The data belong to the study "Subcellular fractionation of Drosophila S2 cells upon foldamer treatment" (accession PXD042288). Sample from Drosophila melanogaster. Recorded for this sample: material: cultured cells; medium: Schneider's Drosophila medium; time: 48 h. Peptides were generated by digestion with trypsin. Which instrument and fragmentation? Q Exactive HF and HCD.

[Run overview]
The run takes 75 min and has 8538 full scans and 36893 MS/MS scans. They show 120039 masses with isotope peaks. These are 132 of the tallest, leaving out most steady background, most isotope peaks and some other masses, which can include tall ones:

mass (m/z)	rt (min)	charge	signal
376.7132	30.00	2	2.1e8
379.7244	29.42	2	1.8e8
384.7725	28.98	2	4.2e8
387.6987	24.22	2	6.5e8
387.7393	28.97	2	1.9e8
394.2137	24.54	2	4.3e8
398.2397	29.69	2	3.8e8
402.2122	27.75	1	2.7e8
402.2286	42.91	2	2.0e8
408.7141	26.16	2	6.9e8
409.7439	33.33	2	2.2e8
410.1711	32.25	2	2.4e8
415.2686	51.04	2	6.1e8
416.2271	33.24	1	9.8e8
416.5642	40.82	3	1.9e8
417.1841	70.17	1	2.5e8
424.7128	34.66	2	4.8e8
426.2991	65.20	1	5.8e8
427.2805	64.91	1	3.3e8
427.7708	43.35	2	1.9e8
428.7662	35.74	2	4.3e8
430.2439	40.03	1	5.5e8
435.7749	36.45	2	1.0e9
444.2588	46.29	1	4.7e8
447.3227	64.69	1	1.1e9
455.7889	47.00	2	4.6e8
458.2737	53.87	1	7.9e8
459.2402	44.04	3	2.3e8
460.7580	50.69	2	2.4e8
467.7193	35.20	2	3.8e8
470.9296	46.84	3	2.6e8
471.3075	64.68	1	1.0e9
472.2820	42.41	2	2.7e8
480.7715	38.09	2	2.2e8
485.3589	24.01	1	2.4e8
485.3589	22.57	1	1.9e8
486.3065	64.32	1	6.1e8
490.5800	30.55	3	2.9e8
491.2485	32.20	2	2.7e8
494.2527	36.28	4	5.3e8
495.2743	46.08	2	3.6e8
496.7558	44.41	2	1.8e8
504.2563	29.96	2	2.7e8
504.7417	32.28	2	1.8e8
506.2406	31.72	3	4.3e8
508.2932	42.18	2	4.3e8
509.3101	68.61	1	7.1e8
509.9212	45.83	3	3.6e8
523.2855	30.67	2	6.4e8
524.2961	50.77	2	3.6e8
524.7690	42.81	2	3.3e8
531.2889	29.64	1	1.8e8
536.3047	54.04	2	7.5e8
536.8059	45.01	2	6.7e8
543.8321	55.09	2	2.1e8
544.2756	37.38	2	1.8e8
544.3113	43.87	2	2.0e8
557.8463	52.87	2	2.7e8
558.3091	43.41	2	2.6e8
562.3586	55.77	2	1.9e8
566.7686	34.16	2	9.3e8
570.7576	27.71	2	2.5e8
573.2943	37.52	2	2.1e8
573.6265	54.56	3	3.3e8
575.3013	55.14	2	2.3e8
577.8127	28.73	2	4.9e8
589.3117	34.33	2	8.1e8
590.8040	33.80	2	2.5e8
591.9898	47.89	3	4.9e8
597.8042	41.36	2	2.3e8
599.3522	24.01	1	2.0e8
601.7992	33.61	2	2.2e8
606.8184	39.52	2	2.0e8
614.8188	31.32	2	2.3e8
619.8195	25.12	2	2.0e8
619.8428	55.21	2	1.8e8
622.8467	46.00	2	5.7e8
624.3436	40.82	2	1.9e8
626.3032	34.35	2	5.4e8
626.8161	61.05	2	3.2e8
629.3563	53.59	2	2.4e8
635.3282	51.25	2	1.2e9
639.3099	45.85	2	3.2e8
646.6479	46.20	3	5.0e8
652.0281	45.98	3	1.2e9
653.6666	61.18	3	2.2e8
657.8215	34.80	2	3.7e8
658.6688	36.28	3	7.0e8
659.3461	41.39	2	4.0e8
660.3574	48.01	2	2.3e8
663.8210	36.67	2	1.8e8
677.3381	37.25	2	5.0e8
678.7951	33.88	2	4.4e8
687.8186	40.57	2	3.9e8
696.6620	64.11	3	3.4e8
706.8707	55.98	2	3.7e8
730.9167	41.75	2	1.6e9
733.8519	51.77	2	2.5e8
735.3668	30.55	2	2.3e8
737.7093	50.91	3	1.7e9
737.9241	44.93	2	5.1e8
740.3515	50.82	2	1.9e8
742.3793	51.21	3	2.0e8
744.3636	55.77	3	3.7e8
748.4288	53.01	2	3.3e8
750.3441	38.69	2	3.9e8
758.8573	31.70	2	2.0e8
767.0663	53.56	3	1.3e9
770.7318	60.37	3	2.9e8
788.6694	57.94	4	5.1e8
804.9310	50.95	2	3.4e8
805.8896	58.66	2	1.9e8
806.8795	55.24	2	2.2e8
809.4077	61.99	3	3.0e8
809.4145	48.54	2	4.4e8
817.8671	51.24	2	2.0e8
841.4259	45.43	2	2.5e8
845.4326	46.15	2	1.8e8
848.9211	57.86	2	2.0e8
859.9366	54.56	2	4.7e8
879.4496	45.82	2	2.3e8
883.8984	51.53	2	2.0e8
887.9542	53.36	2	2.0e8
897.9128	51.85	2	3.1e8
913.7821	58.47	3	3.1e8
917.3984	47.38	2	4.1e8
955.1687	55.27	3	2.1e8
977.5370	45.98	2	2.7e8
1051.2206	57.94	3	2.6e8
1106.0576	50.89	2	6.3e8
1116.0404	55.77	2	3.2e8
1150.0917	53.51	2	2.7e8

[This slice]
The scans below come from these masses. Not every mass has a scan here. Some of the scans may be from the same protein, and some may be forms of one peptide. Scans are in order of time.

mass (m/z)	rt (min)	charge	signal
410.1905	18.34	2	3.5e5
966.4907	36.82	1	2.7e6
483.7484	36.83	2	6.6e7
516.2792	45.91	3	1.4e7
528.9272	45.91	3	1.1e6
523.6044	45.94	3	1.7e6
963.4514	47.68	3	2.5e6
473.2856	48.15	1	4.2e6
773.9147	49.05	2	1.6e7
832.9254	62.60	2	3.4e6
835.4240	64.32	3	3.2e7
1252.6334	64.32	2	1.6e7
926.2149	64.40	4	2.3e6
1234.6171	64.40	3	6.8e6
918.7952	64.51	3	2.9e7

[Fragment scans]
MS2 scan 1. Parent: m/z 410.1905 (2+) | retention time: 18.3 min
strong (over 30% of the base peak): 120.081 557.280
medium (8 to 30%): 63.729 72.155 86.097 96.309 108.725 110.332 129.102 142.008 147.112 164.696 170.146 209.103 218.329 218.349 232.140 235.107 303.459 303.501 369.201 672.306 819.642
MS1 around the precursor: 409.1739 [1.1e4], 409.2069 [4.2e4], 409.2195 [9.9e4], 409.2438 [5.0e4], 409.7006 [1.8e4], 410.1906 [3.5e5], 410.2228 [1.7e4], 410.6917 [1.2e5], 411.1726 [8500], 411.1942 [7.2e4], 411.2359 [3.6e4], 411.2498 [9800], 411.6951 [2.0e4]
Top candidate: FDSTHGR (prob. 98%)
From: Glyceraldehyde-3-phosphate dehydrogenase 2 (Gapdh2, P07487) (or a close relative)
Assigned peaks: 120.081 -> imm F, 232.140 -> y2, 235.107 -> a2, 369.201 -> y3, 557.280 -> y5, 672.306 -> y6

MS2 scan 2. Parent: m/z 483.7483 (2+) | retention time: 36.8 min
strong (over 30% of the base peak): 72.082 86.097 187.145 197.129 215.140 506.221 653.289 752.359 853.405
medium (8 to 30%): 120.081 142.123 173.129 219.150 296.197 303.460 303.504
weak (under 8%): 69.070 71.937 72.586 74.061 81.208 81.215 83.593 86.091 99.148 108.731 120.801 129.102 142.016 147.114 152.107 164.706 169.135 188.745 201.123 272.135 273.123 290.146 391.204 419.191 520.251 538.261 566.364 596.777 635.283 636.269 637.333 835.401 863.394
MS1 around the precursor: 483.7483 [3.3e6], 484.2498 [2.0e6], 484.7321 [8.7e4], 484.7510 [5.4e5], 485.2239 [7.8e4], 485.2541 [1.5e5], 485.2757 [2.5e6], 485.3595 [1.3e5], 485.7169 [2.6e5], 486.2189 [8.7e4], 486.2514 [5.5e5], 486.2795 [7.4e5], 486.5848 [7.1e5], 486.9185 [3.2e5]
Top candidate: ITVFSERD (prob. 99%)
From: Glyceraldehyde-3-phosphate dehydrogenase 2 (Gapdh2, P07487) (or a close relative)
Assigned peaks: 72.082 -> imm V, 74.061 -> imm T, 86.097 -> imm L/I, 120.081 -> imm F, 173.129 -> int(TV-CO), 187.145 -> a2, 197.129 -> b2-H2O, 201.123 -> int(TV), 215.140 -> b2, 272.135 -> y2-H2O, 273.123 -> y2-NH3, 290.146 -> y2, 296.197 -> b3-H2O, 419.191 -> y3, 506.221 -> y4, 520.251 -> int(FSER), 635.283 -> y5-H2O, 636.269 -> y5-NH3, 653.289 -> y5, 752.359 -> y6, 835.401 -> y7-H2O, 853.405 -> y7

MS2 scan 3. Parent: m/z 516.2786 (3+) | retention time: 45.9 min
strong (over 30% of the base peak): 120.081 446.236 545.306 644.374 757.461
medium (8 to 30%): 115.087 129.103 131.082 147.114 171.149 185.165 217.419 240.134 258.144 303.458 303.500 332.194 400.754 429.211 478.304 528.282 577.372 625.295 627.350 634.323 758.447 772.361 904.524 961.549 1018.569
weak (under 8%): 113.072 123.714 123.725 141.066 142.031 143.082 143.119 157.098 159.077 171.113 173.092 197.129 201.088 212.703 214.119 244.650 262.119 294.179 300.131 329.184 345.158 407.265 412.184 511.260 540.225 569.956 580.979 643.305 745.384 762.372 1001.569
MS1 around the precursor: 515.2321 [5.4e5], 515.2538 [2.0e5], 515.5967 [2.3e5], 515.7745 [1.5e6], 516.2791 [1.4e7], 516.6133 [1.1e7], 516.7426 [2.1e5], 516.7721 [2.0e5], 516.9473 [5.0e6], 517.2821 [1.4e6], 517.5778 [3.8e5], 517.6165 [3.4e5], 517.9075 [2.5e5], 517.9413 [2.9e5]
Top candidate: GTVAAEGGFLVVNGQK (prob. 99%)
From: Glyceraldehyde-3-phosphate dehydrogenase 2 (Gapdh2, P07487) (or a close relative)
Assigned peaks: 115.087 -> int(AA-CO), 120.081 -> imm F, 129.103 -> y1-H2O, 131.082 -> a2, 141.066 -> b2-H2O, 143.082 -> int(AA), 143.119 -> int(VA-CO), 147.114 -> y1, 159.077 -> b2, 171.113 -> int(VA), 173.092 -> int(AE-CO), 201.088 -> int(AE), 214.119 -> int(VN), 240.134 -> b3-H2O, 258.144 -> b3, 262.119 -> int(GGF), 300.131 -> int(NGQ), 329.184 -> b4, 332.194 -> y3, 429.211 -> y4-NH3, 446.236 -> y4, 511.260 -> b6-H2O, 528.282 -> y5-NH3, 545.306 -> y5, 625.295 -> b8-H2O, 627.350 -> y6-NH3, 643.305 -> b8, 644.374 -> y6, 757.461 -> y7, 772.361 -> b9-H2O, 904.524 -> y8, 961.549 -> y9, 1018.569 -> y10

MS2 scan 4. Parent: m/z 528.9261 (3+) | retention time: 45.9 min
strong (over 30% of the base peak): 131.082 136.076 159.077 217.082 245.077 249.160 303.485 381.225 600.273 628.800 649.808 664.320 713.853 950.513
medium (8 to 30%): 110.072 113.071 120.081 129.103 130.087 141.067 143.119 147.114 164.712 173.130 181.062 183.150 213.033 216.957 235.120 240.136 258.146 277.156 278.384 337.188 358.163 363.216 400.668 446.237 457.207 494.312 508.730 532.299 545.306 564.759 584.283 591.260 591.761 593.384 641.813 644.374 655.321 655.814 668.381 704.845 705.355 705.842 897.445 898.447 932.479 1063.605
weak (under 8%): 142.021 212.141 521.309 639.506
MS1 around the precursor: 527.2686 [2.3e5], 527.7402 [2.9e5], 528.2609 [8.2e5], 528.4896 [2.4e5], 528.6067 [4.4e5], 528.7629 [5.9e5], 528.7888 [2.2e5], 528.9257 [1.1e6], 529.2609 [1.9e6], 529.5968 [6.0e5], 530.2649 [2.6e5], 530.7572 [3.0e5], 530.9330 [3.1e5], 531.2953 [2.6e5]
Top candidate: GTVAAEGGFLVVNGQK with a calcium ion in place of two protons (+37.947 Da) (unlocalised) (prob. 40%); or something unlisted (prob. 60%)
From: Glyceraldehyde-3-phosphate dehydrogenase 2 (Gapdh2, P07487) (or a close relative), if the peptide is right
Assigned peaks: 120.081 -> imm F, 129.103 -> y1-H2O, 130.087 -> y1-NH3, 131.082 -> a2, 141.067 -> b2-H2O, 147.114 -> y1, 159.077 -> b2, 240.136 -> b3-H2O, 258.146 -> b3, 446.237 -> y4, 545.306 -> y5, 584.283 -> y11-H2O^2, 628.800 -> y12^2, 644.374 -> y6, 655.321 -> y13-H2O^2, 655.814 -> y13-NH3^2, 664.320 -> y13^2, 704.845 -> y14-H2O^2, 713.853 -> y14^2

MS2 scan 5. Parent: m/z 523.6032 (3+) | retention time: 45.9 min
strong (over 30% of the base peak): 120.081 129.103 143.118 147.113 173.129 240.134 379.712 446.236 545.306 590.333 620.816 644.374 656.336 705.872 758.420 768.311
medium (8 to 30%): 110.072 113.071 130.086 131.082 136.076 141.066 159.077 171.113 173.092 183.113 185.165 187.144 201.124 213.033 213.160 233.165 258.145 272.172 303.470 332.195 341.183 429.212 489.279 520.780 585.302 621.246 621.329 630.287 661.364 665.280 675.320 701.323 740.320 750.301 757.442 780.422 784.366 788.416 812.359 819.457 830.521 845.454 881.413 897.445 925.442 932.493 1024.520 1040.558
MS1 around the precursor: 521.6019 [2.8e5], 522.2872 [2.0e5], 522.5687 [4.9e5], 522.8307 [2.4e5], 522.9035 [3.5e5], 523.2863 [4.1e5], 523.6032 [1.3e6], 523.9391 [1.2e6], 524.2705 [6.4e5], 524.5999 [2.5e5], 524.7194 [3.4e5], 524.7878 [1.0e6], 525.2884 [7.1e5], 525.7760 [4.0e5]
Top candidate: unassigned

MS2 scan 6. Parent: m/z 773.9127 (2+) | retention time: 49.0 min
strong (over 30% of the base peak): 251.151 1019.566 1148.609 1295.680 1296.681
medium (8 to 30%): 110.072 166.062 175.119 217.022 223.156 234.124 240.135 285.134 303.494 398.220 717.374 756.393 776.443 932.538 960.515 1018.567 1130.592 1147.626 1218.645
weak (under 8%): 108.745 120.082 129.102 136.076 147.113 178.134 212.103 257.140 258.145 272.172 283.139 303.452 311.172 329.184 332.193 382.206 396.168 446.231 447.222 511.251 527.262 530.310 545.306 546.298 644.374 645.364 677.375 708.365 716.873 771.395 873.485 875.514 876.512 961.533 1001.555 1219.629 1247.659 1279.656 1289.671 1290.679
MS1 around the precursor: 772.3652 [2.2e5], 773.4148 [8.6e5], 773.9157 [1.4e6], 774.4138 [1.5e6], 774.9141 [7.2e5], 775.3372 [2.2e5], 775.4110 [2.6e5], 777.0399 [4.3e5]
The same neutral mass as scan 3, at another charge, but 3 min later. Shared peaks include that scan's b4, y1, y3, y4, y5, y6, y9 and y10.
Top candidate: GTVAAEGGFLVVNGQK (prob. 99%)
From: Glyceraldehyde-3-phosphate dehydrogenase 2 (Gapdh2, P07487) (or a close relative)
Assigned peaks: 120.082 -> imm F, 129.102 -> y1-H2O, 147.113 -> y1, 240.135 -> b3-H2O, 258.145 -> b3, 311.172 -> b4-H2O, 329.184 -> b4, 332.193 -> y3, 382.206 -> b5-H2O, 446.231 -> y4, 511.251 -> b6-H2O, 545.306 -> y5, 644.374 -> y6, 961.533 -> y9, 1001.555 -> y10-NH3, 1018.567 -> y10, 1130.592 -> y11-NH3, 1147.626 -> y11, 1218.645 -> y12, 1289.671 -> y13, 1290.679 -> y13+i
Another precursor seems to contribute: LHFESGVVFANGIR [z=2] - 175.119 -> y1, 251.151 -> b2, 398.220 -> b3, 527.262 -> b4, 677.375 -> y6, 776.443 -> y7, 875.514 -> y8, 932.538 -> y9, 1019.566 -> y10, 1148.609 -> y11, 1295.680 -> y12

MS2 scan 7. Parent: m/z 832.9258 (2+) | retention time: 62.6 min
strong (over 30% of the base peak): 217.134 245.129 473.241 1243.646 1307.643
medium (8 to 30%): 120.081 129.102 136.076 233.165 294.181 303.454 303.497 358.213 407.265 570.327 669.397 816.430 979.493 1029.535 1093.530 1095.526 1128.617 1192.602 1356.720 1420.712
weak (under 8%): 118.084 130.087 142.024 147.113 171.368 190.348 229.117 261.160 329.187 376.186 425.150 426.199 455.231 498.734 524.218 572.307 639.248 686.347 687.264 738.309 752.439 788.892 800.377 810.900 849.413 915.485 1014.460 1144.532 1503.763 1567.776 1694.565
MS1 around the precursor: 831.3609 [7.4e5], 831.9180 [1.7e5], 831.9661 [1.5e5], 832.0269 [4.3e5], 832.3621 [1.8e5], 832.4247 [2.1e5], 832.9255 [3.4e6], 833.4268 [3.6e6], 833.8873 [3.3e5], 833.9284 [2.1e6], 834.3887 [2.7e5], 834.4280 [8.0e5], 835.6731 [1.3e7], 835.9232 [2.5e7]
Top candidate: PFIDVNYM[Oxidation]VYLFK (prob. 99%)
From: Glyceraldehyde-3-phosphate dehydrogenase 2 (Gapdh2, P07487) (or a close relative)
Assigned peaks: 120.081 -> imm F, 129.102 -> y1-H2O, 130.087 -> y1-NH3, 136.076 -> imm Y, 147.113 -> y1, 217.134 -> a2, 229.117 -> int(ID), 233.165 -> int(FI-CO), 245.129 -> b2, 261.160 -> int(FI), 294.181 -> y2, 358.213 -> b3, 376.186 -> int(FID), 407.265 -> y3, 425.150 -> int(NYM[Oxidation]), 455.231 -> b4-H2O, 473.241 -> b4, 524.218 -> int(VNYM[Oxidation]), 570.327 -> y4, 572.307 -> b5, 669.397 -> y5, 686.347 -> b6, 816.430 -> y6, 849.413 -> b7, 979.493 -> y7, 1029.535 -> y8-CH4SO, 1093.530 -> y8, 1095.526 -> b9, 1192.602 -> y9, 1307.643 -> y10, 1356.720 -> y11-CH4SO, 1420.712 -> y11, 1567.776 -> y12

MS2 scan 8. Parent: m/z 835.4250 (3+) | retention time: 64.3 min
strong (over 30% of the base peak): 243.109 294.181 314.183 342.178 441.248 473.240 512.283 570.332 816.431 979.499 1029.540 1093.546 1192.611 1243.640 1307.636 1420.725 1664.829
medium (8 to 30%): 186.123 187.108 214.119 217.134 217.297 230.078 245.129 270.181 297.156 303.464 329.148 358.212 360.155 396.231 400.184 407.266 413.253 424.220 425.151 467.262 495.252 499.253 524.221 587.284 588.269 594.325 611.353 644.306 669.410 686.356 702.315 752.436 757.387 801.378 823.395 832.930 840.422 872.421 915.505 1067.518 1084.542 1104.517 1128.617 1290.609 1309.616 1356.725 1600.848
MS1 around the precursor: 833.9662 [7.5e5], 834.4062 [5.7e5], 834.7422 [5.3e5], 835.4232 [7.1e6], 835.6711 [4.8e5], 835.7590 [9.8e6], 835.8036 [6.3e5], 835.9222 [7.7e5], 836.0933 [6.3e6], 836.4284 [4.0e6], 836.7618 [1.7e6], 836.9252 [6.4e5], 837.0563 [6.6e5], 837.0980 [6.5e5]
Against scan 7, this peptide measures about 839.42 Da heavier. The peaks in common include that scan's y3, y4, y6, y7, y8, y9, y10 and y11. Shifted by that mass: scan 7's b2 to 1084.542 (b11 here).
Top candidate: GANVVAVNDPFIDVNYM[Oxidation]VYLFK (prob. 99%)
From: Glyceraldehyde-3-phosphate dehydrogenase 2 (Gapdh2, P07487)
Assigned peaks: 186.123 -> int(NV-CO), 214.119 -> int(NV), 217.134 -> int(PF-CO), 230.078 -> int(ND), 243.109 -> b3, 245.129 -> int(PF), 270.181 -> int(VVA), 294.181 -> y2, 314.183 -> a4, 329.148 -> int(VND), 342.178 -> b4, 358.212 -> int(PFI), 360.155 -> int(DPF), 400.184 -> int(AVND), 407.266 -> y3, 413.253 -> a5, 424.220 -> b5-NH3, 425.151 -> int(NYM[Oxidation]), 441.248 -> b5, 473.240 -> int(DPFI), 495.252 -> b6-NH3, 512.283 -> b6, 524.221 -> int(VNYM[Oxidation]), 570.332 -> y4, 594.325 -> b7-NH3, 611.353 -> b7, 686.356 -> int(PFIDVN), 752.436 -> y6-CH4SO, 816.431 -> y6, 823.395 -> b9-NH3, 832.930 -> y13^2, 840.422 -> b9, 915.505 -> y7-CH4SO, 979.499 -> y7, 1029.540 -> y8-CH4SO, 1067.518 -> b11-NH3, 1084.542 -> b11, 1093.546 -> y8, 1128.617 -> y9-CH4SO, 1192.611 -> y9, 1243.640 -> y10-CH4SO, 1290.609 -> y10-NH3, 1307.636 -> y10, 1356.725 -> y11-CH4SO, 1420.725 -> y11, 1600.848 -> y13-CH4SO, 1664.829 -> y13

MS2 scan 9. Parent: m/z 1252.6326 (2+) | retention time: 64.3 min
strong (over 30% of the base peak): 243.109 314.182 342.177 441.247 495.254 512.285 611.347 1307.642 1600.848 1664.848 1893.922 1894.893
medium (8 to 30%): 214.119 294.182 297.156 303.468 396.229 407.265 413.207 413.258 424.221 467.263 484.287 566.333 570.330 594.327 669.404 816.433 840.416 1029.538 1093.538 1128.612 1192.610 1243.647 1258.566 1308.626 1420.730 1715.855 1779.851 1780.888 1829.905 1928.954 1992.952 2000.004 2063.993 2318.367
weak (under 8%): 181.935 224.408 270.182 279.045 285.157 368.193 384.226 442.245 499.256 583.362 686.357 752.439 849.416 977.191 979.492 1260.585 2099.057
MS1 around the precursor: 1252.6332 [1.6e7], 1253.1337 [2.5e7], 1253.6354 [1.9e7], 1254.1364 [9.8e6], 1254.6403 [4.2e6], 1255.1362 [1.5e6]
The same neutral mass as scan 8, in a different charge state and at about the same time. The peaks in common include scan 8's y4, y6, y7, y8, y9, y10, y11 and y13.
Top candidate: GANVVAVNDPFIDVNYM[Oxidation]VYLFK (prob. 99%)
From: Glyceraldehyde-3-phosphate dehydrogenase 2 (Gapdh2, P07487)
Assigned peaks: 214.119 -> int(NV), 243.109 -> b3, 270.182 -> int(VVA), 285.157 -> int(ANV), 294.182 -> y2, 314.182 -> a4, 342.177 -> b4, 384.226 -> int(ANVV), 407.265 -> y3, 424.221 -> b5-NH3, 441.247 -> b5, 484.287 -> a6, 495.254 -> b6-NH3, 512.285 -> b6, 570.330 -> y4, 594.327 -> b7-NH3, 611.347 -> b7, 669.404 -> y5, 752.439 -> y6-CH4SO, 816.433 -> y6, 840.416 -> b9, 979.492 -> y7, 1029.538 -> y8-CH4SO, 1093.538 -> y8, 1128.612 -> y9-CH4SO, 1192.610 -> y9, 1243.647 -> prec-H2O^2, 1307.642 -> y10, 1420.730 -> y11, 1600.848 -> y13-CH4SO, 1664.848 -> y13, 1779.851 -> y14, 1829.905 -> y15-CH4SO, 1893.922 -> y15, 1992.952 -> y16, 2063.993 -> y17

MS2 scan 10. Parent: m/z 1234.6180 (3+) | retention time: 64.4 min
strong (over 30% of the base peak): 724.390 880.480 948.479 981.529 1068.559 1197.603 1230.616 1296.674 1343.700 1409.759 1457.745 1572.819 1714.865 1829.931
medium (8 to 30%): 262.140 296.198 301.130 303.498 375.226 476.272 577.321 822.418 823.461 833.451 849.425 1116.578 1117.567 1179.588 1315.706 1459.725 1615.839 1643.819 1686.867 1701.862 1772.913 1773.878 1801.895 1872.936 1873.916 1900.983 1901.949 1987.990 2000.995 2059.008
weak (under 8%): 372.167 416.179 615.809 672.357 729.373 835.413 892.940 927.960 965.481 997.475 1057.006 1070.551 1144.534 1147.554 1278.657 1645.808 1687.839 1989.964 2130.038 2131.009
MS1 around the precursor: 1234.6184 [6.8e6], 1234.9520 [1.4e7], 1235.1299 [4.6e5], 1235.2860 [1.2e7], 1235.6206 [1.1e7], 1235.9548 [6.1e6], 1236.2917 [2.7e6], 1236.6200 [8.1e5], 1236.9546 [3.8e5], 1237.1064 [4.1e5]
Top candidate: ITVFSERDPANINWASAGAEYIVESTGVFTTIDK (prob. 99%)
From: Glyceraldehyde-3-phosphate dehydrogenase 2 (Gapdh2, P07487)
Assigned peaks: 262.140 -> y2, 296.198 -> b3-H2O, 301.130 -> int(NW), 372.167 -> int(NWA), 375.226 -> y3, 476.272 -> y4, 577.321 -> y5, 615.809 -> b11^2, 672.357 -> b12^2, 724.390 -> y6, 729.373 -> b13^2, 822.418 -> b14^2, 823.461 -> y7, 833.451 -> b7, 849.425 -> b15-NH3^2, 880.480 -> y8, 892.940 -> b16-NH3^2, 927.960 -> b17-H2O^2, 948.479 -> b8, 965.481 -> b18^2, 981.529 -> y9, 1057.006 -> b20-NH3^2, 1068.559 -> y10, 1116.578 -> b10, 1179.588 -> y11-H2O, 1197.603 -> y11, 1230.616 -> b11, 1278.657 -> y12-H2O, 1296.674 -> y12, 1315.706 -> a12, 1343.700 -> b12, 1409.759 -> y13, 1457.745 -> b13, 1572.819 -> y14, 1615.839 -> a14, 1643.819 -> b14, 1686.867 -> a15, 1701.862 -> y15, 1714.865 -> b15, 1772.913 -> y16, 1801.895 -> b16, 1829.931 -> y17, 1872.936 -> b17, 1900.983 -> y18, 1987.990 -> y19, 2000.995 -> b19, 2059.008 -> y20, 2130.038 -> b20

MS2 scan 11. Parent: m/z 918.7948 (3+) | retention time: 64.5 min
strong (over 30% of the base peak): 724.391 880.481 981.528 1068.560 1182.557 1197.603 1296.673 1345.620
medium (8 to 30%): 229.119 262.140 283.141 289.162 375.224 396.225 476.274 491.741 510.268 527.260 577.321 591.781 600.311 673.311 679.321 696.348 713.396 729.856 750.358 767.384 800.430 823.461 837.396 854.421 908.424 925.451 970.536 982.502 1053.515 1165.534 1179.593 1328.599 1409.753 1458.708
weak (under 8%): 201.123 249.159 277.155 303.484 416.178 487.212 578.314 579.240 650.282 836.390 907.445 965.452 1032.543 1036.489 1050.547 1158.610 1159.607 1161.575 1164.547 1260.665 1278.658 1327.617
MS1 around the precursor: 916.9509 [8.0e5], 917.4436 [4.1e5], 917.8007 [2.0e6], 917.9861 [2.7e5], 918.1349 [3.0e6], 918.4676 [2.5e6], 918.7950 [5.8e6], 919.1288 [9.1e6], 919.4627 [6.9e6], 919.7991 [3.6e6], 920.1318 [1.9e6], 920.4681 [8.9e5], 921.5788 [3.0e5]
Compared with scan 10, the neutral mass is about 947.47 Da lighter. The peaks in common include scan 10's y6, y7, y8, y9, y10, y11, y12 and y13. Shifted by that mass: scan 10's b11 to 283.141 (b3 here), b12 to 396.225 (b4 here), b13 to 510.268 (b5 here), b14 to 696.348 (b6 here), b15 to 767.384 (b7 here).
Top candidate: PANINWASAGAEYIVESTGVFTTIDK (prob. 99%)
From: Glyceraldehyde-3-phosphate dehydrogenase 2 (Gapdh2, P07487)
Assigned peaks: 201.123 -> int(VE-CO), 229.119 -> int(VE), 249.159 -> int(YI-CO), 262.140 -> y2, 277.155 -> int(YI), 283.141 -> b3, 289.162 -> y5^2, 375.224 -> y3, 396.225 -> b4, 476.274 -> y4, 510.268 -> b5, 577.321 -> y5, 679.321 -> b6-NH3, 696.348 -> b6, 724.391 -> y6, 750.358 -> b7-NH3, 767.384 -> b7, 823.461 -> y7, 837.396 -> b8-NH3, 854.421 -> b8, 880.481 -> y8, 907.445 -> b9-H2O, 908.424 -> b9-NH3, 925.451 -> b9, 965.452 -> b10-NH3, 981.528 -> y9, 1036.489 -> b11-NH3, 1050.547 -> y10-H2O, 1053.515 -> b11, 1068.560 -> y10, 1164.547 -> b12-H2O, 1165.534 -> b12-NH3, 1179.593 -> y11-H2O, 1182.557 -> b12, 1197.603 -> y11, 1278.658 -> y12-H2O, 1296.673 -> y12, 1327.617 -> b13-H2O, 1328.599 -> b13-NH3, 1345.620 -> b13, 1409.753 -> y13, 1458.708 -> b14

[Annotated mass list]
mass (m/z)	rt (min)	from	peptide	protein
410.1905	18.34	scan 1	FDSTHGR	Gapdh2 (or a close relative)
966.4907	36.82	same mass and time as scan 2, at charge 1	ITVFSERD	Gapdh2 (or a close relative)
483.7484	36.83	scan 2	ITVFSERD	Gapdh2 (or a close relative)
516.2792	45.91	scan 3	GTVAAEGGFLVVNGQK	Gapdh2 (or a close relative)
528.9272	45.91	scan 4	GTVAAEGGFLVVNGQK plus a calcium ion in place of two protons (+37.947 Da), site not determined (only a guess)	Gapdh2 (or a close relative), if the peptide is right
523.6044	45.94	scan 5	no label	-
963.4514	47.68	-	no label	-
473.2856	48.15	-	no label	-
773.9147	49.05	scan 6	GTVAAEGGFLVVNGQK	Gapdh2 (or a close relative)
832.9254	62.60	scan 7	PFIDVNYM[Oxidation]VYLFK	Gapdh2 (or a close relative)
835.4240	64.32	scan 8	GANVVAVNDPFIDVNYM[Oxidation]VYLFK	Gapdh2
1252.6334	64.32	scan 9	GANVVAVNDPFIDVNYM[Oxidation]VYLFK	Gapdh2
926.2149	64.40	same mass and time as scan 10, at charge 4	ITVFSERDPANINWASAGAEYIVESTGVFTTIDK	Gapdh2
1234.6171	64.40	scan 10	ITVFSERDPANINWASAGAEYIVESTGVFTTIDK	Gapdh2
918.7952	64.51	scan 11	PANINWASAGAEYIVESTGVFTTIDK	Gapdh2

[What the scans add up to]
- Scans 1, 2, 3, 6, 7, 8, 9, 10 and 11: 7 peptides of Glyceraldehyde-3-phosphate dehydrogenase 2 (Gapdh2, P07487). These scans cover residues 24-52 and 55-104 of its 332 residues. 4 of the peptides could also come from a close relative. Scan 4 may belong here too.